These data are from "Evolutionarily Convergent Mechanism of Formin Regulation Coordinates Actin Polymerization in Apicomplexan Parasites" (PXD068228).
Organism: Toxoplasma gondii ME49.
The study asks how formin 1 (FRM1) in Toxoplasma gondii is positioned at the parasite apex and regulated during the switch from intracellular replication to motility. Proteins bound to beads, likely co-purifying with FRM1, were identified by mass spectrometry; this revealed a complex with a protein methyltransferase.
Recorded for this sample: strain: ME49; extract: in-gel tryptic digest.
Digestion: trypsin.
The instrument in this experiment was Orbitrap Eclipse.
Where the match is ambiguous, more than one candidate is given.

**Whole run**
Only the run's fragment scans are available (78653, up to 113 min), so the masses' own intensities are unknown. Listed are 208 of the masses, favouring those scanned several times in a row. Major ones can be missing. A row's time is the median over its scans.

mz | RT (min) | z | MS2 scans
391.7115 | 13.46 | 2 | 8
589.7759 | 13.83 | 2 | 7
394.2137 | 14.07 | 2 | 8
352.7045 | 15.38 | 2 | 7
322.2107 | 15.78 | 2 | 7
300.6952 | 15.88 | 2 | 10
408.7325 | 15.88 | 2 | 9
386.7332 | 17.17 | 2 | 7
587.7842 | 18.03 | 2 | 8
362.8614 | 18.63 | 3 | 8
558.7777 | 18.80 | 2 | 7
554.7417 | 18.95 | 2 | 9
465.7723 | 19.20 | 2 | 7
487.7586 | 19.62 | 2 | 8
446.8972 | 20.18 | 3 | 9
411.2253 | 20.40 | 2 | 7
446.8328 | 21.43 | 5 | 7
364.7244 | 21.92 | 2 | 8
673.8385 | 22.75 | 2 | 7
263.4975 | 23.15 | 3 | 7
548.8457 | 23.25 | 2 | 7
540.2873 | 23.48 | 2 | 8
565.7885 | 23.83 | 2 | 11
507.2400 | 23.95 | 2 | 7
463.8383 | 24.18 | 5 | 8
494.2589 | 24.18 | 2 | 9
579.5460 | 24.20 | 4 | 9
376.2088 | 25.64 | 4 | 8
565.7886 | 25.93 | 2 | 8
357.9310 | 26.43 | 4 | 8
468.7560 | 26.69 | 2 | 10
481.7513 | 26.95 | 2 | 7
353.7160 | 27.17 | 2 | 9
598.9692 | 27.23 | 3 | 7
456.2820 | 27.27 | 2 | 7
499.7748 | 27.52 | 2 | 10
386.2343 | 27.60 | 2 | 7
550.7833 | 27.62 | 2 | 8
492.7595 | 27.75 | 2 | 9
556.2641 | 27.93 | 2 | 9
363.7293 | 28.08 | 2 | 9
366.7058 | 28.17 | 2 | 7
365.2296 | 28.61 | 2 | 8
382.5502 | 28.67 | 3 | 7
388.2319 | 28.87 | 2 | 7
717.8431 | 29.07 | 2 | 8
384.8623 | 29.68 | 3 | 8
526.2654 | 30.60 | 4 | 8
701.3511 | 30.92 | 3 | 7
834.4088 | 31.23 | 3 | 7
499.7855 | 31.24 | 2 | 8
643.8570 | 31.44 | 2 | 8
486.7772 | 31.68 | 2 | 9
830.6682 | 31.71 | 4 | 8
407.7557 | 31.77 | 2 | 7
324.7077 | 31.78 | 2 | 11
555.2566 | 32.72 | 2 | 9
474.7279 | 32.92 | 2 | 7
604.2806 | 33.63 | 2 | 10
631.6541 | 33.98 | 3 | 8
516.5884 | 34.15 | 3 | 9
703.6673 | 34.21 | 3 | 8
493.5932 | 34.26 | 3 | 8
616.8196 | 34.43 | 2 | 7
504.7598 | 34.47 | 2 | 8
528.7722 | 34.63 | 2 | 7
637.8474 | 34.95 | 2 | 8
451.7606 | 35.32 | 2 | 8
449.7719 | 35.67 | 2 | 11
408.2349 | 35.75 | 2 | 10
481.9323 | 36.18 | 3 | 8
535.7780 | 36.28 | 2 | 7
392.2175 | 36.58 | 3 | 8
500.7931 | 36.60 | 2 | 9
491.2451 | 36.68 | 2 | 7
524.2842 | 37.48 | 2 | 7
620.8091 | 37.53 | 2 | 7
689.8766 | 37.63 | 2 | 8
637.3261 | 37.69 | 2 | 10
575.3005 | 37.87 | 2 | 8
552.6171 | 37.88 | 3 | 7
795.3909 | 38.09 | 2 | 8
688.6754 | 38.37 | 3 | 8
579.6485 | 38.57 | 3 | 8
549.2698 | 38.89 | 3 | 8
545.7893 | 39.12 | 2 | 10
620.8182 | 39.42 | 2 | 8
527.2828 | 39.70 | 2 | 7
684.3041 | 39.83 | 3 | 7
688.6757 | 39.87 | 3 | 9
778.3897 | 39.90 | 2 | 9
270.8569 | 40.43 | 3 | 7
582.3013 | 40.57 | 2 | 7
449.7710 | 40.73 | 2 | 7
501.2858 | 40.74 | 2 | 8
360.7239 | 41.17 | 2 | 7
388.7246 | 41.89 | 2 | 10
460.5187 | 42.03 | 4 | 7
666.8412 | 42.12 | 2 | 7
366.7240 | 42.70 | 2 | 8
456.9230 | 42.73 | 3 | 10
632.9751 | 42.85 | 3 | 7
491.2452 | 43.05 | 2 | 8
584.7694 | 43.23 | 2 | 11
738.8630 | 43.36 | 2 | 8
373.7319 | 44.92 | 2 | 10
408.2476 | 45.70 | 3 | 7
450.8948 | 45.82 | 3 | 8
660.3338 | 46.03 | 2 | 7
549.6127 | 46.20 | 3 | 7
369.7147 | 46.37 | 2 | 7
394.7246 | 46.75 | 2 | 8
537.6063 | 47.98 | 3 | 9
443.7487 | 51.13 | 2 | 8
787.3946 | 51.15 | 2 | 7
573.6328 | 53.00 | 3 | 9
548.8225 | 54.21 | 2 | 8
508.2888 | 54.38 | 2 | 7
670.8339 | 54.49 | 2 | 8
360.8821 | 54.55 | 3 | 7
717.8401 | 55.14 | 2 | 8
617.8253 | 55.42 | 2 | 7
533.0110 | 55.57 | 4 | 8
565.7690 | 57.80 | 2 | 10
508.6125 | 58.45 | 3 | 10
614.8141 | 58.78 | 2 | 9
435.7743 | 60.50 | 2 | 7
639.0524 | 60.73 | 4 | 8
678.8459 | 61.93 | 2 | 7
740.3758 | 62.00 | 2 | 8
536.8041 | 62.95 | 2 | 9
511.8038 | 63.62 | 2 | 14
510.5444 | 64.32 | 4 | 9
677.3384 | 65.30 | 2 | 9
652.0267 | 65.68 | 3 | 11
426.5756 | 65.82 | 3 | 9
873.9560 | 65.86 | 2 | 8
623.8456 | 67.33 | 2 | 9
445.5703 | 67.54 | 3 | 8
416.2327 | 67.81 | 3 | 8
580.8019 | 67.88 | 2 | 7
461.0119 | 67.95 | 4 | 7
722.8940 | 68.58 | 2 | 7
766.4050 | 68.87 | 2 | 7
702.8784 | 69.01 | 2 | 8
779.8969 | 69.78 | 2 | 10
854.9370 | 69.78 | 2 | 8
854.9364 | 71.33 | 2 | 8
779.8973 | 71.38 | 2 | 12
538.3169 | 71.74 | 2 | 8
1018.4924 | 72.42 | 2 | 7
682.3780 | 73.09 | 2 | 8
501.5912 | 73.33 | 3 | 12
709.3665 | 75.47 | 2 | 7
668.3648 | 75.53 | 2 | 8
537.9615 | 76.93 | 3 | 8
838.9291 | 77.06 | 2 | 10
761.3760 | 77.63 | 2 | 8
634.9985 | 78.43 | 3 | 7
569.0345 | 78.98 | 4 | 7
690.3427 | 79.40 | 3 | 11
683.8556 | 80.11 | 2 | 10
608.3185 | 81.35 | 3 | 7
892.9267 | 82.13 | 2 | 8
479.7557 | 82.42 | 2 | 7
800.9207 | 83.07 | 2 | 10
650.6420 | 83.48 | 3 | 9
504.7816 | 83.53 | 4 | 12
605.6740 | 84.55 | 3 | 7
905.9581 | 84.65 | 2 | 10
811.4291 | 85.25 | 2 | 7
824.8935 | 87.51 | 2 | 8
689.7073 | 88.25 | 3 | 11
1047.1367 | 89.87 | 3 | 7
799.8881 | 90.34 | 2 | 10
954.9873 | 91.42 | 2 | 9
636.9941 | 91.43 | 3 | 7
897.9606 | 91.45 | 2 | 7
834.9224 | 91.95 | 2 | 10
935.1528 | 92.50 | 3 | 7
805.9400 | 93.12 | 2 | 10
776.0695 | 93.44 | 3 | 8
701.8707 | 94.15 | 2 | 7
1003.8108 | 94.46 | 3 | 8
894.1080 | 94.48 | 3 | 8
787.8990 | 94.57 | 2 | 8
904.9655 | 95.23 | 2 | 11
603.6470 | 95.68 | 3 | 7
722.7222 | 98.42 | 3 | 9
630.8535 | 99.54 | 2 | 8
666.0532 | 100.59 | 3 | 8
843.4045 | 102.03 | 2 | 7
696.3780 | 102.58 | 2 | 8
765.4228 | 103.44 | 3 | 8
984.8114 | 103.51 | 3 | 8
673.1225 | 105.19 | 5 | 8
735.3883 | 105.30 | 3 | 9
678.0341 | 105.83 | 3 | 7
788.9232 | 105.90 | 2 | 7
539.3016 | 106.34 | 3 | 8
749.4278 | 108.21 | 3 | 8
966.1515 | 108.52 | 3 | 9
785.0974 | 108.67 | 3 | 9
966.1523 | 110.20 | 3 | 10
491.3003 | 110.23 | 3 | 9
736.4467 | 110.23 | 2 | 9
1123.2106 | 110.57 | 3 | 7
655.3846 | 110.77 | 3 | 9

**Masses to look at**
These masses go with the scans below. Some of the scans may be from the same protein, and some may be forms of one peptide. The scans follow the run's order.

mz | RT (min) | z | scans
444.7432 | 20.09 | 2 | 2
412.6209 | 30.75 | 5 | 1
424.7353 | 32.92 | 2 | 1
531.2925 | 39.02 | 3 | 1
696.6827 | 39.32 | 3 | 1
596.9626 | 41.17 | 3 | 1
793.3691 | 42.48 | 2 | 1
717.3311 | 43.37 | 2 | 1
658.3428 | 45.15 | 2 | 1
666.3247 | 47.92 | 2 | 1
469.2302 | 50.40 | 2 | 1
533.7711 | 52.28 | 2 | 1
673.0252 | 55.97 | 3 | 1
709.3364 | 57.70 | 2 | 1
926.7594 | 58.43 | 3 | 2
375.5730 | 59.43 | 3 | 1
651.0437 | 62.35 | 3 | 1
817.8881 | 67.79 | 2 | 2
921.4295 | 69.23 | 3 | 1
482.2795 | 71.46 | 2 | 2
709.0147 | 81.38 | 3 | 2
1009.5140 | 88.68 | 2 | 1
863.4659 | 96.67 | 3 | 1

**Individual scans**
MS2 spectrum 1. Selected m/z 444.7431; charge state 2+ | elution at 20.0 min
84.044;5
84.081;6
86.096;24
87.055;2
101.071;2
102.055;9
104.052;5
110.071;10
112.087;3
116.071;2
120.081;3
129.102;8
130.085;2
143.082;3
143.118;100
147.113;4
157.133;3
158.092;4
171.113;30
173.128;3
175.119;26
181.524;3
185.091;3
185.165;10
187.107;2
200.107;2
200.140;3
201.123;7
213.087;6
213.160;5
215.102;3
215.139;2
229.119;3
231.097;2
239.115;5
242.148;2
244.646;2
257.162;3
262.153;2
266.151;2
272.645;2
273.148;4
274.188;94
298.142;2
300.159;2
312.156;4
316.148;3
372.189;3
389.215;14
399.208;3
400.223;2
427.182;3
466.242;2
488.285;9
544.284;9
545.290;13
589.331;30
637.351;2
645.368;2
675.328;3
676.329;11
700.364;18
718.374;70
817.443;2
Assignments: 175.119 [y1 +R]; 274.188 [y2 +V]; 389.215 [y3 +D]; 488.285 [y4 +V]; 244.646 [y4²⁺]; 589.331 [y5 +T]; 718.374 [y6 +E]; 817.443 [y7 +V]; 171.113 [b2 +AV]; 300.159 [b3 +E]; 158.092 [y1-NH3]; 257.162 [y2-NH3]; 372.189 [y3-NH3]; 700.364 [y6-H2O]; 400.223 [y7-H2O²⁺]; 143.118 [a2]; 173.128 [int. TV-CO]; 187.107 [int. VD-CO]; 201.123 [int. TV]; 213.087 [int. ET-H2O]; 215.102 [int. VD]; 229.119 [int. VE]; 231.097 [int. ET]; 298.142 [int. TVD-H2O]; 316.148 [int. TVD]; 84.044 [imm. E-H2O]; 102.055 [imm. E]; 112.087 [imm. R-NH3]
Best hit: AVETVDVR, 99%

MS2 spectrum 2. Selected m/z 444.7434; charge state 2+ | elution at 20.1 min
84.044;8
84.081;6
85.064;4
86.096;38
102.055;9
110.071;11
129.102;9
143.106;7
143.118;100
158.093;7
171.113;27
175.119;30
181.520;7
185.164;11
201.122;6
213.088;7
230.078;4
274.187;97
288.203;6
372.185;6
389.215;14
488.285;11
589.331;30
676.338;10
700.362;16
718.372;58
Same precursor as scan 1 and at about the same time. The peaks in common include scan 1's b2, y1, y2, y3, y4, y5 and y6.
Assignments: 175.119 [y1 +R]; 274.187 [y2 +V]; 389.215 [y3 +D]; 488.285 [y4 +V]; 589.331 [y5 +T]; 718.372 [y6 +E]; 171.113 [b2 +AV]; 158.093 [y1-NH3]; 372.185 [y3-NH3]; 700.362 [y6-H2O]; 143.118 [a2]; 201.122 [int. TV]; 84.044 [imm. E-H2O]; 102.055 [imm. E]
Best hit: AVETVDVR, 99%

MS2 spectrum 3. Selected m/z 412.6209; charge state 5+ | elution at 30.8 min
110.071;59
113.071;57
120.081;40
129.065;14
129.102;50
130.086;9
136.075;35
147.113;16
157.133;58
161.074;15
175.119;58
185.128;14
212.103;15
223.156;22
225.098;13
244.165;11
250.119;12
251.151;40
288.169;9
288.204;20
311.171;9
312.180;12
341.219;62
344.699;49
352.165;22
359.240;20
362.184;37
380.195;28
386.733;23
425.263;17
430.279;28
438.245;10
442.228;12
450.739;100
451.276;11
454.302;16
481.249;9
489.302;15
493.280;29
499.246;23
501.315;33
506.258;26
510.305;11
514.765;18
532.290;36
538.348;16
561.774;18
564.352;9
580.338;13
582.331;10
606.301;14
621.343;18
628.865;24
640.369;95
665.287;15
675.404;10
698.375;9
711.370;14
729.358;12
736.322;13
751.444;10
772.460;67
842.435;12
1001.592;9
Assignments: 175.119 [y1 +R]; 312.180 [y2 +H]; 425.263 [y3 +L]; 538.348 [y4 +L]; 675.404 [y5 +H]; 772.460 [y6 +P]; 386.733 [y6²⁺]; 1001.592 [y8 +TK]; 580.338 [y10²⁺ +SA]; 628.865 [y11²⁺ +P]; 161.074 [a2]; 110.071 [imm. H]; 136.075 [imm. Y]
Best hit: GMNYLHSPSATKPHLLHR, 99%
Another precursor seems to contribute: DVHPDTAAAALR, charge 3, m/z 412.88; its peaks: 288.204 [y2]; 352.165 [b3]; 359.240 [y3]; 430.279 [y4]; 501.315 [y5]; 665.287 [b6]; 736.322 [b7]

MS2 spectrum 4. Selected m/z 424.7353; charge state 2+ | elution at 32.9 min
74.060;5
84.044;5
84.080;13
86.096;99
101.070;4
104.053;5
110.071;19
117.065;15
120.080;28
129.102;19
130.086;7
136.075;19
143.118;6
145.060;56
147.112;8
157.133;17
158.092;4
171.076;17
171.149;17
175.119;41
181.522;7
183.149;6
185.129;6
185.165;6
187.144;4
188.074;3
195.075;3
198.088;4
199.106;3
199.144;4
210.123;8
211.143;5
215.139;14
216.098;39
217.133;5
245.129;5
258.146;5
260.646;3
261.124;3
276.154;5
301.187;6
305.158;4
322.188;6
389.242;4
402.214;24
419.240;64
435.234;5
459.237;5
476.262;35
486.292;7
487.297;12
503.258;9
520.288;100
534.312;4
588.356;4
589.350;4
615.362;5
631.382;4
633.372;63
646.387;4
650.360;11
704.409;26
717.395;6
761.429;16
Assignments: 175.119 [y1 +R]; 322.188 [y2 +F]; 419.240 [y3 +P]; 520.288 [y4 +T]; 260.646 [y4²⁺]; 633.372 [y5 +I]; 704.409 [y6 +A]; 761.429 [y7 +G]; 145.060 [b2 +SG]; 216.098 [b3 +A]; 158.092 [y1-NH3]; 305.158 [y2-NH3]; 402.214 [y3-NH3]; 503.258 [y4-NH3]; 615.362 [y5-H2O]; 198.088 [b3-H2O]; 117.065 [a2]; 157.133 [int. AI-CO]; 185.129 [int. AI]; 187.144 [int. IT-CO]; 199.106 [int. TP]; 215.139 [int. IT]; 217.133 [int. PF-CO]; 245.129 [int. PF]; 74.060 [imm. T]; 86.096 [imm. L/I]; 120.080 [imm. F]
Best hit: SGAITPFR, 99%

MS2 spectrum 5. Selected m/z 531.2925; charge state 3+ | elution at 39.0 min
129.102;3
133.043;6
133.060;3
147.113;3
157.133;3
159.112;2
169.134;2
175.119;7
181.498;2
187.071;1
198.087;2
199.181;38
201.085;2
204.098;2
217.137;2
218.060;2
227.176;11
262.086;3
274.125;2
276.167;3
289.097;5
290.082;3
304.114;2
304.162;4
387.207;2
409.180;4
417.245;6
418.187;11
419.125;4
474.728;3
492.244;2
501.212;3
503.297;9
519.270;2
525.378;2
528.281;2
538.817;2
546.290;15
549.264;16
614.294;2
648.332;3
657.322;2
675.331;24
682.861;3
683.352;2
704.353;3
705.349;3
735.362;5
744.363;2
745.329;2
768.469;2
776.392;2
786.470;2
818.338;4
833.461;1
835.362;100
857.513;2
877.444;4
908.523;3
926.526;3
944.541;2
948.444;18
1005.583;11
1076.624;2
Assignments: 175.119 [y1 +R]; 276.167 [y2 +T]; 492.244 [y4 +SE]; 549.264 [y5 +G]; 648.332 [y6 +V]; 735.362 [y7 +S]; 525.378 [b5]; 786.470 [b8 +SSS]; 857.513 [b9 +A]; 944.541 [b10 +S]; 768.469 [b8-H2O]; 926.526 [b10-H2O]
Best hit: KGLLLSSSASVGSETR, 90%
Another precursor seems to contribute: LLC(+57.02)EEIER, charge 2, m/z 531.27; its peaks: 227.176 [b2]; 304.162 [y2]; 387.207 [b3]; 417.245 [y3]; 546.290 [y4]; 675.331 [y5]; 835.362 [y6]; 948.444 [y7]

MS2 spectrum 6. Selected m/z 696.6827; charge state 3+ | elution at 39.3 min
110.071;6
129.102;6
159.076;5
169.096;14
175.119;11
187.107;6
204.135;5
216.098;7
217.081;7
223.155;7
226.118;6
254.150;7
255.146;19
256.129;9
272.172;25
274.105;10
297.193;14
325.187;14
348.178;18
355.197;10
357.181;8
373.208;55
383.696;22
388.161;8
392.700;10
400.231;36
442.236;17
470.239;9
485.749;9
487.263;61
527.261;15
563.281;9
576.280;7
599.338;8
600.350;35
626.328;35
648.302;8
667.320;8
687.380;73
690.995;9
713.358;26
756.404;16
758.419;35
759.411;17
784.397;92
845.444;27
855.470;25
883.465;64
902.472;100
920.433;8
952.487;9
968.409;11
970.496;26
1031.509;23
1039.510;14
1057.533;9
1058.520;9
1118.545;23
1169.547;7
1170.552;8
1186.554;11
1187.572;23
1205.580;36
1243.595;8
Assignments: 175.119 [y1 +R]; 272.172 [y2 +P]; 400.231 [y4 +GA]; 487.263 [y5 +S]; 600.350 [y6 +L]; 687.380 [y7 +S]; 758.419 [y8 +A]; 845.444 [y9 +S]; 902.472 [y10 +G]; 1031.509 [y11 +E]; 1118.545 [y12 +S]; 1205.580 [y13 +S]; 470.239 [b4]; 527.261 [b5 +G]; 626.328 [b6 +V]; 713.358 [b7 +S]; 357.181 [b7²⁺]; 784.397 [b8 +A]; 392.700 [b8²⁺]; 883.465 [b9 +V]; 442.236 [b9²⁺]; 970.496 [b10 +S]; 485.749 [b10²⁺]; 1057.533 [b11 +S]; 1243.595 [b13 +EG]; 255.146 [y2-NH3]; 1187.572 [y13-H2O]; 348.178 [b7-H2O²⁺]; 383.696 [b8-H2O²⁺]; 952.487 [b10-H2O]; 1039.510 [b11-H2O]; 1169.547 [b12-NH3]; 756.404 [a8]; 855.470 [a9]; 159.076 [int. SA]; 169.096 [int. AP]; 187.107 [int. VS]; 216.098 [int. GSA]; 217.081 [int. SE]; 226.118 [int. GAP]; 274.105 [int. SEG]; 1170.552 [b12-NH3 13C]
Best hit: RSPEGVSAVSSEGSASLSGAPR, 99%

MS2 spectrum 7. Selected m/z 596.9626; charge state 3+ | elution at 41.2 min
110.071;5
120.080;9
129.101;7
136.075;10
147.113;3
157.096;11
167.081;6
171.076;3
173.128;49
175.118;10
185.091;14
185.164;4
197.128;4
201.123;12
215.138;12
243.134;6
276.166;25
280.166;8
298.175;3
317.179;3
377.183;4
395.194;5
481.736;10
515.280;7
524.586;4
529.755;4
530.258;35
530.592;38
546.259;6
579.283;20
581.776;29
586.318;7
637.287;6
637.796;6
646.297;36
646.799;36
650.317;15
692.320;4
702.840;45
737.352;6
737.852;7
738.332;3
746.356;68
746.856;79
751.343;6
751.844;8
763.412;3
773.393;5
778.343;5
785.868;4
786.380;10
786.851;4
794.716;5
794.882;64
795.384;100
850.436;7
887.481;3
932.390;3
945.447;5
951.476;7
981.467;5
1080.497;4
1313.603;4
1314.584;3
Assignments: 175.118 [y1 +R]; 276.166 [y2 +T]; 481.736 [y9²⁺]; 546.259 [y10²⁺ +E]; 581.776 [y11²⁺ +A]; 646.297 [y12²⁺ +E]; 702.840 [y13²⁺ +L]; 746.356 [y14²⁺ +S]; 794.882 [y15²⁺ +P]; 530.258 [y15³⁺]; 201.123 [b2 +SL]; 298.175 [b3 +P]; 786.380 [y7-H2O]; 637.287 [y12-H2O²⁺]; 737.352 [y14-H2O²⁺]; 280.166 [b3-H2O]; 173.128 [a2]; 157.096 [int. PS-CO]; 167.081 [int. PS-H2O]; 185.091 [int. PS]; 215.138 [int. LE-CO]; 243.134 [int. LE]; 530.592 [y15³⁺ 13C]; 646.799 [y12²⁺ 13C]; 737.852 [y14-H2O²⁺ 13C]; 746.856 [y14²⁺ 13C]; 795.384 [y15²⁺ 13C]
Best hit: SLPSLEAETGGDRAETR, 99%

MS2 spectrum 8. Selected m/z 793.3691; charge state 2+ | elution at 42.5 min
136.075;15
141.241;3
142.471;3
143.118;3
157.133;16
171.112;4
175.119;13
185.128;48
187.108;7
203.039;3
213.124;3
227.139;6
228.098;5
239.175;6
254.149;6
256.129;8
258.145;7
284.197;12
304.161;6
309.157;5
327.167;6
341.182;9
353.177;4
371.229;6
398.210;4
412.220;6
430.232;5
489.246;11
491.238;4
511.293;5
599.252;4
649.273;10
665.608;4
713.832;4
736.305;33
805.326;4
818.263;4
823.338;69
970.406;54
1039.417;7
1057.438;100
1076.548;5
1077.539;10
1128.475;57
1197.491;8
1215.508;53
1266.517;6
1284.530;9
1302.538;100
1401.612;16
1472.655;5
Assignments: 175.119 [y1 +R]; 304.161 [y2 +E]; 489.246 [y4 +GQ]; 649.273 [y5 +C(+57.02)]; 736.305 [y6 +S]; 823.338 [y7 +S]; 970.406 [y8 +F]; 1057.438 [y9 +S]; 1128.475 [y10 +A]; 1215.508 [y11 +S]; 1302.538 [y12 +S]; 1401.612 [y13 +V]; 1472.655 [y14 +A]; 185.128 [b2 +LA]; 284.197 [b3 +V]; 371.229 [b4 +S]; 805.326 [y7-H2O]; 1039.417 [y9-H2O]; 1197.491 [y11-H2O]; 599.252 [y11-H2O²⁺]; 1284.530 [y12-H2O]; 511.293 [b6-H2O]; 157.133 [a2]; 143.118 [int. AV-CO]; 171.112 [int. AV]; 187.108 [int. VS]; 258.145 [int. AVS]
Best hit: LAVSSASFSSC(+57.02)GQER, 99%

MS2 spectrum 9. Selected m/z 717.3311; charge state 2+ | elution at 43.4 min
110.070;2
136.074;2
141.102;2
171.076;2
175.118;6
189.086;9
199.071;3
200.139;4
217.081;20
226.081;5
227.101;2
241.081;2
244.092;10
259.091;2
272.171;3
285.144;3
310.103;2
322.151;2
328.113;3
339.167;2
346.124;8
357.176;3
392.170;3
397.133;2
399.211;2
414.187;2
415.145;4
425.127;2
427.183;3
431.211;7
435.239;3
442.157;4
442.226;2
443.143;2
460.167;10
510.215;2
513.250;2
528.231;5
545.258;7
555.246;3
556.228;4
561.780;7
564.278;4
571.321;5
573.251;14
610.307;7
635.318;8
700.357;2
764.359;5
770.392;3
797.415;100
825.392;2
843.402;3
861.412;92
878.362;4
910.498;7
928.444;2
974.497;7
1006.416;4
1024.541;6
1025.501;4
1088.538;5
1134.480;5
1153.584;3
Assignments: 175.118 [y1 +R]; 322.151 [y2 +M(+15.99)]; 435.239 [y3 +I]; 564.278 [y4 +E]; 635.318 [y5 +A]; 764.359 [y6 +E]; 861.412 [y7 +P]; 431.211 [y7²⁺]; 974.497 [y8 +L]; 1088.538 [y9 +N]; 217.081 [b2 +SE]; 346.124 [b3 +E]; 460.167 [b4 +N]; 573.251 [b5 +L]; 571.321 [y5-CH4SO]; 700.357 [y6-CH4SO]; 797.415 [y7-CH4SO]; 843.402 [y7-H2O]; 399.211 [y7-CH4SO²⁺]; 910.498 [y8-CH4SO]; 1024.541 [y9-CH4SO]; 1153.584 [y10-CH4SO]; 199.071 [b2-H2O]; 328.113 [b3-H2O]; 442.157 [b4-H2O]; 443.143 [b4-NH3]; 555.246 [b5-H2O]; 556.228 [b5-NH3]; 189.086 [a2]; 545.258 [a5]; 226.081 [int. EN-H2O]; 227.101 [int. PE]; 241.081 [int. EE-H2O]; 244.092 [int. EN]; 259.091 [int. EE]; 339.167 [int. ENL-H2O]; 357.176 [int. ENL]; 427.183 [int. PEAE]
Best hit: SEENLPEAEIM(+15.99)R, 99%

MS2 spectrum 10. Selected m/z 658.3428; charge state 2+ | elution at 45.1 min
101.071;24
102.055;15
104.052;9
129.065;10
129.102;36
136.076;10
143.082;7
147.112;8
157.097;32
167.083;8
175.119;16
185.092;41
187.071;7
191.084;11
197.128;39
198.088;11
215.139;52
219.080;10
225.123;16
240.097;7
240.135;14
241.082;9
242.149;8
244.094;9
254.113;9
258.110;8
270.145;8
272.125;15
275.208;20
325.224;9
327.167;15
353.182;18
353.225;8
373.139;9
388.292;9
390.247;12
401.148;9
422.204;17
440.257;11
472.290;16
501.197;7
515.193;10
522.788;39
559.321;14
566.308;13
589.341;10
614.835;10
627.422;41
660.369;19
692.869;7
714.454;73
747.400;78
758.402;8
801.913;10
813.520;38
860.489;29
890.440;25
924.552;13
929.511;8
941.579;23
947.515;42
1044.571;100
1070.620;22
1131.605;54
Assignments: 175.119 [y1 +R]; 472.290 [y4 +PLS]; 559.321 [y5 +S]; 660.369 [y6 +T]; 747.400 [y7 +S]; 860.489 [y8 +L]; 947.515 [y9 +S]; 1044.571 [y10 +P]; 522.788 [y10²⁺]; 1131.605 [y11 +S]; 566.308 [y11²⁺]; 614.835 [y12²⁺ +P]; 185.092 [b2 +SP]; 272.125 [b3 +S]; 929.511 [y9-H2O]; 167.083 [b2-H2O]; 254.113 [b3-H2O]; 157.097 [a2]
Best hit: SPSPSLSTSPLSR, 90%

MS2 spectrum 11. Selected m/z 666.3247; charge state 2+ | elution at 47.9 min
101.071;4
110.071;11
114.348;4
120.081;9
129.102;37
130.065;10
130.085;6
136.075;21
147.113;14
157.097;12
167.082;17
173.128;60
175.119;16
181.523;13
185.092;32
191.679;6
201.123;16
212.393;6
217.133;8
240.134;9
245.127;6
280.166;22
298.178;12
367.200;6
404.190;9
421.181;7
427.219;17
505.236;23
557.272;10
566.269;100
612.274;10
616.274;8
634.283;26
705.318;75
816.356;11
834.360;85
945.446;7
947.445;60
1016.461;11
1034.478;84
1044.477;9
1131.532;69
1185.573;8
Compared with scan 7, the neutral mass is about 457.23 Da lighter. Recurring here: scan 7's b2, b3 and y1. Moved by the same mass, divided by the ion's charge: that scan's y15²⁺ to 566.269 (y11²⁺ here).
Assignments: 175.119 [y1 +R]; 404.190 [y4 +GGD]; 505.236 [y5 +T]; 634.283 [y6 +E]; 705.318 [y7 +A]; 834.360 [y8 +E]; 947.445 [y9 +L]; 1034.478 [y10 +S]; 1131.532 [y11 +P]; 566.269 [y11²⁺]; 201.123 [b2 +SL]; 298.178 [b3 +P]; 616.274 [y6-H2O]; 816.356 [y8-H2O]; 1016.461 [y10-H2O]; 280.166 [b3-H2O]; 367.200 [b4-H2O]; 173.128 [a2]; 157.097 [int. PS-CO]; 167.082 [int. PS-H2O]; 185.092 [int. PS]; 427.219 [int. PSLE]
Best hit: SLPSLEAETGGDR, 99%

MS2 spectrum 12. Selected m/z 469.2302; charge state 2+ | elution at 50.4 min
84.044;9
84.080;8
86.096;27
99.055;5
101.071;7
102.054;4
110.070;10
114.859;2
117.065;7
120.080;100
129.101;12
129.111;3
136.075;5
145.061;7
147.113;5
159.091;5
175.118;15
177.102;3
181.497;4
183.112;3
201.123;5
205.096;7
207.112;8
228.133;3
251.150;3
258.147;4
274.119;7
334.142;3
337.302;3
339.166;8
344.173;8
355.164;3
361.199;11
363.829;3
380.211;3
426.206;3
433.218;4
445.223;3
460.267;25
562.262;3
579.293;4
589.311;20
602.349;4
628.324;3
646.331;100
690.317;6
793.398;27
Assignments: 175.118 [y1 +R]; 361.199 [y2 +W]; 460.267 [y3 +V]; 589.311 [y4 +E]; 646.331 [y5 +G]; 793.398 [y6 +F]; 145.061 [b2 +GS]; 344.173 [y2-NH3]; 628.324 [y5-H2O]; 274.119 [b3-H2O]; 117.065 [a2]; 177.102 [int. FG-CO]; 205.096 [int. FG]; 334.142 [int. FGE]; 84.044 [imm. E-H2O]; 102.054 [imm. E]; 120.080 [imm. F]; 159.091 [imm. W]
Best hit: GSFGEVWR, 99%

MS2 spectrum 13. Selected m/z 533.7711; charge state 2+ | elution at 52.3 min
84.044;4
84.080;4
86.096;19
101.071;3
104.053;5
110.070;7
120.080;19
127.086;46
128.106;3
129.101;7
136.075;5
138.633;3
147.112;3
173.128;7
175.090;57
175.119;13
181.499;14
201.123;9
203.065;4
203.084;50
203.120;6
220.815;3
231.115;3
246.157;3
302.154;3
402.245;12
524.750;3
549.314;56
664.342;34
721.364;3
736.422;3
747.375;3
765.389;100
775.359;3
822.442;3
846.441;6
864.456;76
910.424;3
Assignments: 175.119 [y1 +R]; 246.157 [y2 +A]; 402.245 [y4 +GV]; 549.314 [y5 +F]; 664.342 [y6 +D]; 765.389 [y7 +T]; 864.456 [y8 +V]; 203.084 [b2 +AM]; 302.154 [b3 +V]; 747.375 [y7-H2O]; 846.441 [y8-H2O]; 175.090 [a2]; 173.128 [int. VT-CO]; 201.123 [int. VT]; 203.120 [int. MV-CO]; 231.115 [int. MV]; 104.053 [imm. M]; 120.080 [imm. F]
Best hit: AMVTDFGVAR, 99%

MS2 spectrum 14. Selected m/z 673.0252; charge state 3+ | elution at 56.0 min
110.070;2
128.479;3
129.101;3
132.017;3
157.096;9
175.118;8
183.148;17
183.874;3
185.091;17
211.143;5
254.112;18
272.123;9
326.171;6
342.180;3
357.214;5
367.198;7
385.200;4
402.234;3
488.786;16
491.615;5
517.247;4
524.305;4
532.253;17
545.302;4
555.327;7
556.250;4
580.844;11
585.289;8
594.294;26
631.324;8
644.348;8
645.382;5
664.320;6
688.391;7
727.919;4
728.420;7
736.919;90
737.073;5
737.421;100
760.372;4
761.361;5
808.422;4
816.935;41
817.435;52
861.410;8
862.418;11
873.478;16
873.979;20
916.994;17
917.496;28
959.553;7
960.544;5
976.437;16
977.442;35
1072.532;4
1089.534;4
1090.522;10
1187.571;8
Assignments: 175.118 [y1 +R]; 555.327 [y5]; 488.786 [y9²⁺]; 524.305 [y10²⁺ +A]; 580.844 [y11²⁺ +L]; 688.391 [y13²⁺ +SQ]; 736.919 [y14²⁺ +P]; 816.935 [y15²⁺ +C(+57.02)]; 873.478 [y16²⁺ +L]; 916.994 [y17²⁺ +S]; 185.091 [b2 +SP]; 272.123 [b3 +S]; 342.180 [y3-NH3]; 727.919 [y14-H2O²⁺]; 808.422 [y15-NH3²⁺]; 254.112 [b3-H2O]; 367.198 [b4-H2O]; 157.096 [a2]; 728.420 [y14-H2O²⁺ 13C]; 737.421 [y14²⁺ 13C]; 817.435 [y15²⁺ 13C]; 873.979 [y16²⁺ 13C]; 917.496 [y17²⁺ 13C]
Best hit: SPSLC(+57.02)PSQLAPPARPVPSR, 99%

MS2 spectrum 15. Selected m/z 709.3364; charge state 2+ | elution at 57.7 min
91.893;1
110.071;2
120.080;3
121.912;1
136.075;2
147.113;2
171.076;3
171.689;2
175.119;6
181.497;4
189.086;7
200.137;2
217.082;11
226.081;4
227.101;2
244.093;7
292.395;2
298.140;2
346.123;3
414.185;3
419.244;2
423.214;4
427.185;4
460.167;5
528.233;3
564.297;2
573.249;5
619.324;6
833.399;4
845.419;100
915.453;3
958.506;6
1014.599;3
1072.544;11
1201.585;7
Relative to scan 9, the neutral mass is about 15.99 Da lighter. Recurring here: scan 9's b2, b3, b4, b5 and y1. Shifted by that mass, divided by the ion's charge: that scan's y3 to 419.244, y5 to 619.324, y7 to 845.419, y7²⁺ to 423.214, y8 to 958.506.
Assignments: 175.119 [y1 +R]; 419.244 [y3 +IM]; 619.324 [y5 +AE]; 845.419 [y7 +PE]; 423.214 [y7²⁺]; 958.506 [y8 +L]; 1072.544 [y9 +N]; 1201.585 [y10 +E]; 217.082 [b2 +SE]; 346.123 [b3 +E]; 460.167 [b4 +N]; 573.249 [b5 +L]; 189.086 [a2]; 226.081 [int. EN-H2O]; 227.101 [int. PE]; 244.093 [int. EN]; 298.140 [int. PEA]; 427.185 [int. PEAE]
Best hit: SEENLPEAEIMR, 99%

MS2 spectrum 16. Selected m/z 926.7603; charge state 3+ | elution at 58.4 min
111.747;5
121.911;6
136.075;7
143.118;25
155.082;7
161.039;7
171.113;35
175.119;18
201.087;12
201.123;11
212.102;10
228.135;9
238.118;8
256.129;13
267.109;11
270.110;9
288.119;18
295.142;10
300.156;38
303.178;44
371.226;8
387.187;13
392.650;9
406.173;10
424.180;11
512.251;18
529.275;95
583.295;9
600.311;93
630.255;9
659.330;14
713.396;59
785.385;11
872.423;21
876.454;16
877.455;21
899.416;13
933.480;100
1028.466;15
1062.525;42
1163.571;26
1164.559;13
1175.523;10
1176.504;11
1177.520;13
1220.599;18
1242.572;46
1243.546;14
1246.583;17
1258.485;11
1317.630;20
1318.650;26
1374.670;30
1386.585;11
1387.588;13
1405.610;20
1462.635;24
Assignments: 175.119 [y1 +R]; 303.178 [y2 +Q]; 529.275 [y4 +PE]; 600.311 [y5 +A]; 713.396 [y6 +I]; 876.454 [y7 +Y]; 933.480 [y8 +G]; 1062.525 [y9 +E]; 1163.571 [y10 +T]; 1220.599 [y11 +G]; 1317.630 [y12 +P]; 659.330 [y12²⁺]; 1374.670 [y13 +G]; 171.113 [b2 +VA]; 300.156 [b3 +E]; 899.416 [b8]; 1028.466 [b9 +E]; 1175.523 [b10 +M(+15.99)]; 512.251 [y4-NH3]; 1386.585 [b12-H2O]; 1387.588 [b12-NH3]; 143.118 [a2]; 155.082 [int. GP]; 201.087 [int. AE]; 212.102 [int. GPG]; 238.118 [int. PGT-H2O]; 256.129 [int. PGT]; 267.109 [int. EH]; 270.110 [int. GTE-H2O]; 288.119 [int. GTE]; 387.187 [int. AEVS]; 136.075 [imm. Y]
Best hit: VAEVSFEHEM(+15.99)TQGPGTEGYIAPEQR, 99%

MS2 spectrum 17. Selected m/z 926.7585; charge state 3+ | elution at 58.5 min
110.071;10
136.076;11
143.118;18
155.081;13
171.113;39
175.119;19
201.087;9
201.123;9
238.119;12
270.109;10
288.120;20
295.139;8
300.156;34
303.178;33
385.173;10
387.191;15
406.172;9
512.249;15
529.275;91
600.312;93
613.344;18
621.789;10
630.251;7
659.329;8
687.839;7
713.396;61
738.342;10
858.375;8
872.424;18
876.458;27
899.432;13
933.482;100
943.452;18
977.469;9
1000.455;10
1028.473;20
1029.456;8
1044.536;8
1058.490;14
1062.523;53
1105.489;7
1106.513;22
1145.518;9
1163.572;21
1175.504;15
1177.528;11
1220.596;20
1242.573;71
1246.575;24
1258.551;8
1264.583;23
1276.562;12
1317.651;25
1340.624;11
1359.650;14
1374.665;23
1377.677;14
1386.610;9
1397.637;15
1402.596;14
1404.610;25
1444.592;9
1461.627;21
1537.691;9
The same precursor as scan 16 and at about the same time. The peaks in common include that scan's y7, y8, y9, y10, y11, y12, y12²⁺ and y13.
Assignments: 175.119 [y1 +R]; 303.178 [y2 +Q]; 529.275 [y4 +PE]; 600.312 [y5 +A]; 713.396 [y6 +I]; 876.458 [y7 +Y]; 933.482 [y8 +G]; 1062.523 [y9 +E]; 1163.572 [y10 +T]; 1220.596 [y11 +G]; 1317.651 [y12 +P]; 659.329 [y12²⁺]; 1374.665 [y13 +G]; 687.839 [y13²⁺]; 171.113 [b2 +VA]; 300.156 [b3 +E]; 899.432 [b8]; 1028.473 [b9 +E]; 1175.504 [b10 +M(+15.99)]; 1276.562 [b11 +T]; 1404.610 [b12 +Q]; 1461.627 [b13 +G]; 512.249 [y4-NH3]; 1000.455 [y18-NH3²⁺]; 1258.551 [b11-H2O]; 1340.624 [b12-CH4SO]; 1386.610 [b12-H2O]; 1397.637 [b13-CH4SO]; 1444.592 [b13-NH3]; 143.118 [a2]; 155.081 [int. GP]; 201.087 [int. AE]; 270.109 [int. GTE-H2O]; 288.120 [int. GTE]; 385.173 [int. PGTE]; 387.191 [int. AEVS]; 110.071 [imm. H]; 136.076 [imm. Y]
Best hit: VAEVSFEHEM(+15.99)TQGPGTEGYIAPEQR, 99%

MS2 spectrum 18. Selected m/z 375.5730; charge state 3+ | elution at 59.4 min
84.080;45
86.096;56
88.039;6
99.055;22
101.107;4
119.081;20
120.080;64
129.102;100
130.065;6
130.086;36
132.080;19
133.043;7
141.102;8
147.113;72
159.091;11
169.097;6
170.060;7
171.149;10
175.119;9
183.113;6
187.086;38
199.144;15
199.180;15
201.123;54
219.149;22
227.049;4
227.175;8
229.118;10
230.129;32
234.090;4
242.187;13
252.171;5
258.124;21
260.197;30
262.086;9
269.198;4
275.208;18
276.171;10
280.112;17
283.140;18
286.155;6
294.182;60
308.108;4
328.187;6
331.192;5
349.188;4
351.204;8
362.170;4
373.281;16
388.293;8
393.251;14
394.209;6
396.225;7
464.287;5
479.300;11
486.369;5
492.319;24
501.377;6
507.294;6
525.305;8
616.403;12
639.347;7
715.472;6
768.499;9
Assignments: 147.113 [y1 +K]; 260.197 [y2 +L]; 373.281 [y3 +L]; 486.369 [y4 +I]; 768.499 [y7 +PAN]; 229.118 [b2 +DL]; 525.305 [b5 +KPA]; 639.347 [b6 +N]; 129.102 [y1-H2O]; 130.086 [y1-NH3]; 242.187 [y2-H2O]; 507.294 [b5-H2O]; 88.039 [a1]; 201.123 [a2]; 283.140 [int. PAN]; 396.225 [int. PANI]; 84.080 [imm. K-NH3]; 86.096 [imm. L/I]; 101.107 [imm. K]
Best hit: DLKPANILLK, 99%
Another precursor seems to contribute: TC(+57.02)FVDLLKK, charge 3, m/z 375.21; its peaks: 262.086 [b2]; 275.208 [y2]; 388.293 [y3]; 501.377 [y4]; 616.403 [y5]; 715.472 [y6]

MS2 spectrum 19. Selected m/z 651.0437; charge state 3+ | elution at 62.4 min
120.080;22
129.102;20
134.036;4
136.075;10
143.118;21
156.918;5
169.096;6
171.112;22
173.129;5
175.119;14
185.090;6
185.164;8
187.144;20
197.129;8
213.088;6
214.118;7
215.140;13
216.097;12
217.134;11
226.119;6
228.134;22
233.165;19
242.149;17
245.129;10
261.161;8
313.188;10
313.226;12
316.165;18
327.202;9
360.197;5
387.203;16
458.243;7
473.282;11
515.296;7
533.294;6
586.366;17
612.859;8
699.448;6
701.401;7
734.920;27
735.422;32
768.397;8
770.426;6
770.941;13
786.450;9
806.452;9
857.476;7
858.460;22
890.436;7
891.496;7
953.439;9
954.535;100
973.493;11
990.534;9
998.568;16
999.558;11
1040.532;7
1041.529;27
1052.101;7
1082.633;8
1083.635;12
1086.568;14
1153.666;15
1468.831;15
Assignments: 175.119 [y1 +R]; 786.450 [y7]; 857.476 [y8 +A]; 954.535 [y9 +P]; 1082.633 [y10 +K]; 1153.666 [y11 +A]; 612.859 [y12²⁺ +A]; 1468.831 [y14 +PF]; 734.920 [y14²⁺]; 770.426 [y15²⁺ +A]; 171.112 [b2 +VA]; 228.134 [b3 +G]; 143.118 [a2]; 242.149 [int. AGL]; 313.188 [int. AGLA]; 316.165 [int. APF]; 387.203 [int. AAPF]; 515.296 [int. PFAAK]; 120.080 [imm. F]; 735.422 [y14²⁺ 13C]
Best hit: VAGLAAPFAAKPATQTAPIR, 99%
Another precursor seems to contribute: KPQM(+15.99)FSM(+15.99)APDSLLLQGR, charge 3, m/z 651.00; its peaks: 360.197 [y3]; 473.282 [y4]; 586.366 [y5]; 699.448 [y6]; 998.568 [y9]

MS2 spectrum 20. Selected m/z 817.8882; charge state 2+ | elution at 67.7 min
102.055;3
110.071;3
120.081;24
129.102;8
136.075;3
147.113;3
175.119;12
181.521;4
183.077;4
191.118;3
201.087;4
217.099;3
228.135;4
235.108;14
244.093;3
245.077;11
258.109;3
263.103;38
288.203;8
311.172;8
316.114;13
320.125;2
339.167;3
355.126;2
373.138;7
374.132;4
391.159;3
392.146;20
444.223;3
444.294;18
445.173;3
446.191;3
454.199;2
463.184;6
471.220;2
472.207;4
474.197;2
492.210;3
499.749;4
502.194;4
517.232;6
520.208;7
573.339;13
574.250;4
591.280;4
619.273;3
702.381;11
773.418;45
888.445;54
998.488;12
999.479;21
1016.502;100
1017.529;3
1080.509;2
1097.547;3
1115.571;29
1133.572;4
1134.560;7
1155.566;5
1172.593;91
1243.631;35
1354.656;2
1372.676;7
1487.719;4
Assignments: 175.119 [y1 +R]; 288.203 [y2 +L]; 444.294 [y4 +GV]; 573.339 [y5 +E]; 702.381 [y6 +E]; 773.418 [y7 +A]; 888.445 [y8 +D]; 1016.502 [y9 +Q]; 1115.571 [y10 +V]; 1172.593 [y11 +G]; 1243.631 [y12 +A]; 1372.676 [y13 +E]; 263.103 [b2 +FD]; 392.146 [b3 +E]; 463.184 [b4 +A]; 520.208 [b5 +G]; 619.273 [b6 +V]; 998.488 [y9-H2O]; 999.479 [y9-NH3]; 499.749 [y9-H2O²⁺]; 1155.566 [y11-NH3]; 1354.656 [y13-H2O]; 374.132 [b3-H2O]; 445.173 [b4-H2O]; 502.194 [b5-H2O]; 235.108 [a2]; 492.210 [a5]; 591.280 [a6]; 183.077 [int. EA-H2O]; 201.087 [int. EA]; 228.135 [int. VQ]; 244.093 [int. QD]; 245.077 [int. DE]; 258.109 [int. EAG]; 316.114 [int. DEA]; 373.138 [int. DEAG]; 102.055 [imm. E]; 120.081 [imm. F]
Best hit: FDEAGVQDAEEGVLR, 99%

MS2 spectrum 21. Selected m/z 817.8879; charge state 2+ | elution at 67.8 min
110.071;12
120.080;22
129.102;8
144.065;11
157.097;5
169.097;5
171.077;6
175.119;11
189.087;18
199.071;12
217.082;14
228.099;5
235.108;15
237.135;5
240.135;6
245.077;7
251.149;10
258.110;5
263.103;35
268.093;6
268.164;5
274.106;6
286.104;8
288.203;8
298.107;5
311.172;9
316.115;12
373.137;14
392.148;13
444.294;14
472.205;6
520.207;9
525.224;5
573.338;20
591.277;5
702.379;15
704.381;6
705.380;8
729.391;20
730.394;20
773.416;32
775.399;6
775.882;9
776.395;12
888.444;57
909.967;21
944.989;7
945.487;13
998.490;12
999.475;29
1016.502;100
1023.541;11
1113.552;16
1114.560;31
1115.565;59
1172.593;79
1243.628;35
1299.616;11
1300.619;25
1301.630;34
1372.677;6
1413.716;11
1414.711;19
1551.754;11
Same precursor as scan 20 and at about the same time. Recurring here: scan 20's y6, y7, y8, y9, y10, y11, y12 and y13.
Assignments: 175.119 [y1 +R]; 288.203 [y2 +L]; 444.294 [y4 +GV]; 573.338 [y5 +E]; 702.379 [y6 +E]; 773.416 [y7 +A]; 888.444 [y8 +D]; 1016.502 [y9 +Q]; 1115.565 [y10 +V]; 1172.593 [y11 +G]; 1243.628 [y12 +A]; 1372.677 [y13 +E]; 263.103 [b2 +FD]; 392.148 [b3 +E]; 520.207 [b5 +AG]; 998.490 [y9-H2O]; 999.475 [y9-NH3]; 235.108 [a2]; 129.102 [int. GV-CO]; 157.097 [int. GV]; 217.082 [int. DE-CO]; 245.077 [int. DE]; 258.110 [int. EAG]; 316.115 [int. DEA]; 373.137 [int. DEAG]; 120.080 [imm. F]
Best hit: FDEAGVQDAEEGVLR, 99%

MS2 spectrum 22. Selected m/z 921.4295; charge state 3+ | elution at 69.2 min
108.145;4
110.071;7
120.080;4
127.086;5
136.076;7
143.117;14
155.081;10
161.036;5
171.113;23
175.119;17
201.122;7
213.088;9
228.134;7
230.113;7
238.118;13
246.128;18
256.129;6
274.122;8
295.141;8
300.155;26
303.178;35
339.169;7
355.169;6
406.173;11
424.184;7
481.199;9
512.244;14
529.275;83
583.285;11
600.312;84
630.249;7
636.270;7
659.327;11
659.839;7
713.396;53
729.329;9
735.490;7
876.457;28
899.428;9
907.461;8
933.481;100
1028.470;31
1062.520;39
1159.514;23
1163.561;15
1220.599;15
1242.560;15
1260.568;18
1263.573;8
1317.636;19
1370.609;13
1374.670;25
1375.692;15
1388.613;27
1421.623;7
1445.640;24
Compared with scan 17, the neutral mass is about 15.99 Da lighter. Shared peaks include that scan's y7, y8, y9, y10, y11, y12, y12²⁺ and y13. Moved by the same mass: scan 17's b10 to 1159.514, b11 to 1260.568, b12 to 1388.613, b13 to 1445.640.
Assignments: 175.119 [y1 +R]; 303.178 [y2 +Q]; 529.275 [y4 +PE]; 600.312 [y5 +A]; 713.396 [y6 +I]; 876.457 [y7 +Y]; 933.481 [y8 +G]; 1062.520 [y9 +E]; 1163.561 [y10 +T]; 1220.599 [y11 +G]; 1317.636 [y12 +P]; 659.327 [y12²⁺]; 1374.670 [y13 +G]; 171.113 [b2 +VA]; 300.155 [b3 +E]; 899.428 [b8]; 1028.470 [b9 +E]; 1159.514 [b10 +M]; 1260.568 [b11 +T]; 1388.613 [b12 +Q]; 1445.640 [b13 +G]; 512.244 [y4-NH3]; 583.285 [y5-NH3]; 1242.560 [b11-H2O]; 1370.609 [b12-H2O]; 143.117 [a2]; 127.086 [int. GP-CO]; 155.081 [int. GP]; 230.113 [int. TQ]; 238.118 [int. PGT-H2O]; 256.129 [int. PGT]; 110.071 [imm. H]; 120.080 [imm. F]; 136.076 [imm. Y]
Best hit: VAEVSFEHEMTQGPGTEGYIAPEQR, 99%

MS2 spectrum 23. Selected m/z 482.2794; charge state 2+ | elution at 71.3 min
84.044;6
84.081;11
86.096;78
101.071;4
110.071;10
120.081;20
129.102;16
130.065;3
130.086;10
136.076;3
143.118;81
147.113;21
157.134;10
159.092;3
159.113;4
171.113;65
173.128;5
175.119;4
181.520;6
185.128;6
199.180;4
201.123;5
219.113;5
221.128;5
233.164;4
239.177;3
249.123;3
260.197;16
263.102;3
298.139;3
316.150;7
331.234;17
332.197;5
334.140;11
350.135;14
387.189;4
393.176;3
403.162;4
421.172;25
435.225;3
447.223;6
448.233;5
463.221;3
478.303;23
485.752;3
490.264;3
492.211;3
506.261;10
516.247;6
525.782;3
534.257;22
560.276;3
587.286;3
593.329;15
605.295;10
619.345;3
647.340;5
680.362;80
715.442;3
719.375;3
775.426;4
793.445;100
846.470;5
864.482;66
Assignments: 147.113 [y1 +K]; 260.197 [y2 +L]; 331.234 [y3 +A]; 478.303 [y4 +F]; 593.329 [y5 +D]; 680.362 [y6 +S]; 793.445 [y7 +L]; 864.482 [y8 +A]; 171.113 [b2 +VA]; 129.102 [y1-H2O]; 130.086 [y1-NH3]; 846.470 [y8-H2O]; 143.118 [a2]; 157.134 [int. AL-CO]; 173.128 [int. LS-CO]; 185.128 [int. AL]; 201.123 [int. LS]; 219.113 [int. FA]; 263.102 [int. DF]; 298.139 [int. LSD-H2O]; 316.150 [int. LSD]; 332.197 [int. FAL]; 334.140 [int. DFA]; 350.135 [int. SDF]; 387.189 [int. ALSD]; 421.172 [int. SDFA]; 447.223 [int. DFAL]; 463.221 [int. LSDF]; 84.081 [imm. K-NH3]; 86.096 [imm. L/I]; 120.081 [imm. F]
Best hit: VALSDFALK, 99%

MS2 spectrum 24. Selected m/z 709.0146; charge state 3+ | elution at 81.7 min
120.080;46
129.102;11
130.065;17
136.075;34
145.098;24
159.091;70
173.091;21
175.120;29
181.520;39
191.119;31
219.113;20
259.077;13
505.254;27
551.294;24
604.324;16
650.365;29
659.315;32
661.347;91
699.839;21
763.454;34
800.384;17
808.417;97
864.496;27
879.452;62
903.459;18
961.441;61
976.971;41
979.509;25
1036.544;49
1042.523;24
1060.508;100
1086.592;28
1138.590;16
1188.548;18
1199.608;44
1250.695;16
Assignments: 175.120 [y1 +R]; 505.254 [y4 +VC(+57.02)A]; 604.324 [y5 +V]; 661.347 [y6 +G]; 808.417 [y7 +F]; 879.452 [y8 +A]; 976.971 [y17²⁺]; 173.091 [b2 +TA]; 961.441 [b9]; 1060.508 [b10 +V]; 659.315 [b12²⁺ +WA]; 145.098 [a2]; 191.119 [int. AF-CO]; 219.113 [int. AF]; 120.080 [imm. F]; 136.075 [imm. Y]; 159.091 [imm. W]
Best hit: TAAYDRPADVWAFGVVC(+57.02)AR, 99%

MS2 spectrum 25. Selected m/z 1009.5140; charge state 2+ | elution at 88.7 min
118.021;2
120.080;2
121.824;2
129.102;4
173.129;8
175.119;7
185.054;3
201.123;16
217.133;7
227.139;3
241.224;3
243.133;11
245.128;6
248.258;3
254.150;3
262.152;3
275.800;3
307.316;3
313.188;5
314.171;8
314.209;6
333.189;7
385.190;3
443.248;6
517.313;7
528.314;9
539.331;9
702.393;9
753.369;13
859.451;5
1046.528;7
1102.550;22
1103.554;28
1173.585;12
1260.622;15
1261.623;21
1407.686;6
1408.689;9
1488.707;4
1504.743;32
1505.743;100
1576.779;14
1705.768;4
Assignments: 175.119 [y1 +R]; 262.152 [y2 +S]; 333.189 [y3 +A]; 517.313 [y5 +AL]; 1102.550 [y11]; 1173.585 [y12 +A]; 1260.622 [y13 +S]; 1407.686 [y14 +F]; 1504.743 [y15 +P]; 201.123 [b2 +SL]; 314.209 [b3 +L]; 443.248 [b4 +E]; 245.128 [y2-NH3]; 173.129 [a2]; 314.171 [int. LEA]; 120.080 [imm. F]; 1103.554 [y11 13C]; 1261.623 [y13 13C]; 1408.689 [y14 13C]
Best hit: SLLEAPFSAGGENVEALASR, 99%

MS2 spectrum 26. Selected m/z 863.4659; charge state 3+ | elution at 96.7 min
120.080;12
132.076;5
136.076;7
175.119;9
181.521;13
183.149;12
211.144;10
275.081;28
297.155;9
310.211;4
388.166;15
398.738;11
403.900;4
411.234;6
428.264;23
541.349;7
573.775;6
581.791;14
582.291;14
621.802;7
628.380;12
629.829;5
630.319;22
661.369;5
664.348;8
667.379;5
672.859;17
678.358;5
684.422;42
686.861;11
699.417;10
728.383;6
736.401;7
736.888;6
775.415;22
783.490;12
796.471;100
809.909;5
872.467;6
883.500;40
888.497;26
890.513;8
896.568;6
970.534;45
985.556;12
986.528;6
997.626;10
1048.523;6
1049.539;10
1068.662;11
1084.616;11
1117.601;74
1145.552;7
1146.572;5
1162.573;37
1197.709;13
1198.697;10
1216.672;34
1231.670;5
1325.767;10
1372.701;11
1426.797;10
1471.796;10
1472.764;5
Assignments: 175.119 [y1 +R]; 428.264 [y4 +PVG]; 541.349 [y5 +L]; 628.380 [y6 +S]; 699.417 [y7 +A]; 796.471 [y8 +P]; 398.738 [y8²⁺]; 883.500 [y9 +S]; 970.534 [y10 +S]; 1117.601 [y11 +F]; 1216.672 [y12 +V]; 1426.797 [y14 +PL]; 275.081 [b2 +NC(+57.02)]; 388.166 [b3 +L]; 1048.523 [b9]; 1162.573 [b10 +N]; 581.791 [b10²⁺]; 630.319 [b11²⁺ +P]; 1372.701 [b12 +L]; 686.861 [b12²⁺]; 1471.796 [b13 +V]; 736.401 [b13²⁺]; 411.234 [y4-NH3]; 1145.552 [b10-NH3]; 621.802 [b11-NH3²⁺]; 183.149 [int. LP-CO]; 211.144 [int. LP]; 310.211 [int. PLV]; 661.369 [int. PLLHAE]; 120.080 [imm. F]; 582.291 [b10²⁺ 13C]
Best hit: NC(+57.02)LPLLHAENPLVFSSPASLPVGR, 90%
Another precursor seems to contribute: NANTQEATLVPWLLR, charge 2, m/z 863.46; its peaks: 684.422 [y5]; 783.490 [y6]; 997.626 [y8]; 1068.662 [y9]; 1197.709 [y10]; 1325.767 [y11]

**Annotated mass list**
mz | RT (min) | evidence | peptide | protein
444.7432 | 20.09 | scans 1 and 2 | AVETVDVR | Tyrosine kinase-like (TKL) protein (A0A125YK18)
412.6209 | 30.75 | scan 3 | GMNYLHSPSATKPHLLHR | Tyrosine kinase-like (TKL) protein (A0A125YK18)
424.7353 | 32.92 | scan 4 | SGAITPFR | Tyrosine kinase-like (TKL) protein (A0A125YK18)
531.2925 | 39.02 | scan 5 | KGLLLSSSASVGSETR | Tyrosine kinase-like (TKL) protein (A0A125YK18)
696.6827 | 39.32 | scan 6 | RSPEGVSAVSSEGSASLSGAPR | Tyrosine kinase-like (TKL) protein (A0A125YK18)
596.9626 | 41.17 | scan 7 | SLPSLEAETGGDRAETR | Tyrosine kinase-like (TKL) protein (A0A125YK18)
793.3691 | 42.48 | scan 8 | LAVSSASFSSC(+57.02)GQER | Tyrosine kinase-like (TKL) protein (A0A125YK18)
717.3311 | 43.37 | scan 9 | SEENLPEAEIM(+15.99)R | Tyrosine kinase-like (TKL) protein (A0A125YK18)
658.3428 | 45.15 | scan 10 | SPSPSLSTSPLSR | Tyrosine kinase-like (TKL) protein (A0A125YK18)
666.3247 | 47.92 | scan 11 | SLPSLEAETGGDR | Tyrosine kinase-like (TKL) protein (A0A125YK18)
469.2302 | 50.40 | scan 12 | GSFGEVWR | Tyrosine kinase-like (TKL) protein (A0A125YK18)
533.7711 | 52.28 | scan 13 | AMVTDFGVAR | Tyrosine kinase-like (TKL) protein (A0A125YK18)
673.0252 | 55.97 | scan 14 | SPSLC(+57.02)PSQLAPPARPVPSR | Tyrosine kinase-like (TKL) protein (A0A125YK18)
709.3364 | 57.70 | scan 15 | SEENLPEAEIMR | Tyrosine kinase-like (TKL) protein (A0A125YK18)
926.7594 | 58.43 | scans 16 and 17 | VAEVSFEHEM(+15.99)TQGPGTEGYIAPEQR | Tyrosine kinase-like (TKL) protein (A0A125YK18)
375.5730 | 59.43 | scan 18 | DLKPANILLK | Tyrosine kinase-like (TKL) protein (A0A125YK18)
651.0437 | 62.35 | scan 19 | VAGLAAPFAAKPATQTAPIR | Tyrosine kinase-like (TKL) protein (A0A125YK18)
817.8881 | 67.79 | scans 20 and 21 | FDEAGVQDAEEGVLR | Tyrosine kinase-like (TKL) protein (A0A125YK18)
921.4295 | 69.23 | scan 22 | VAEVSFEHEMTQGPGTEGYIAPEQR | Tyrosine kinase-like (TKL) protein (A0A125YK18)
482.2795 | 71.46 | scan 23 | VALSDFALK | Tyrosine kinase-like (TKL) protein (A0A125YK18)
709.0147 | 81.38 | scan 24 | TAAYDRPADVWAFGVVC(+57.02)AR | Tyrosine kinase-like (TKL) protein (A0A125YK18)
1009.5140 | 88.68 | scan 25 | SLLEAPFSAGGENVEALASR | Tyrosine kinase-like (TKL) protein (A0A125YK18)
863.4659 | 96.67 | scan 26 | NC(+57.02)LPLLHAENPLVFSSPASLPVGR | Tyrosine kinase-like (TKL) protein (A0A125YK18)

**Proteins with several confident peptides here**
- Scans 1, 2, 3, 4, 5, 6, 7, 8, 9, 10, 11, 12, 13, 14, 15, 16, 17, 18, 19, 20, 21, 22, 23, 24, 25 and 26: 21 peptides of Tyrosine kinase-like (TKL) protein (TGME49_301270, A0A125YK18). These scans cover residues 2352-2366, 2442-2458, 2552-2559, 2660-2671, 2744-2771, 2775-2828, 2845-2853, 2901-2924, 2931-2938, 2944-2970, 2974-2993, 3349-3376, 3442-3457, 3461-3482 and 3518-3537 of its 3569 residues.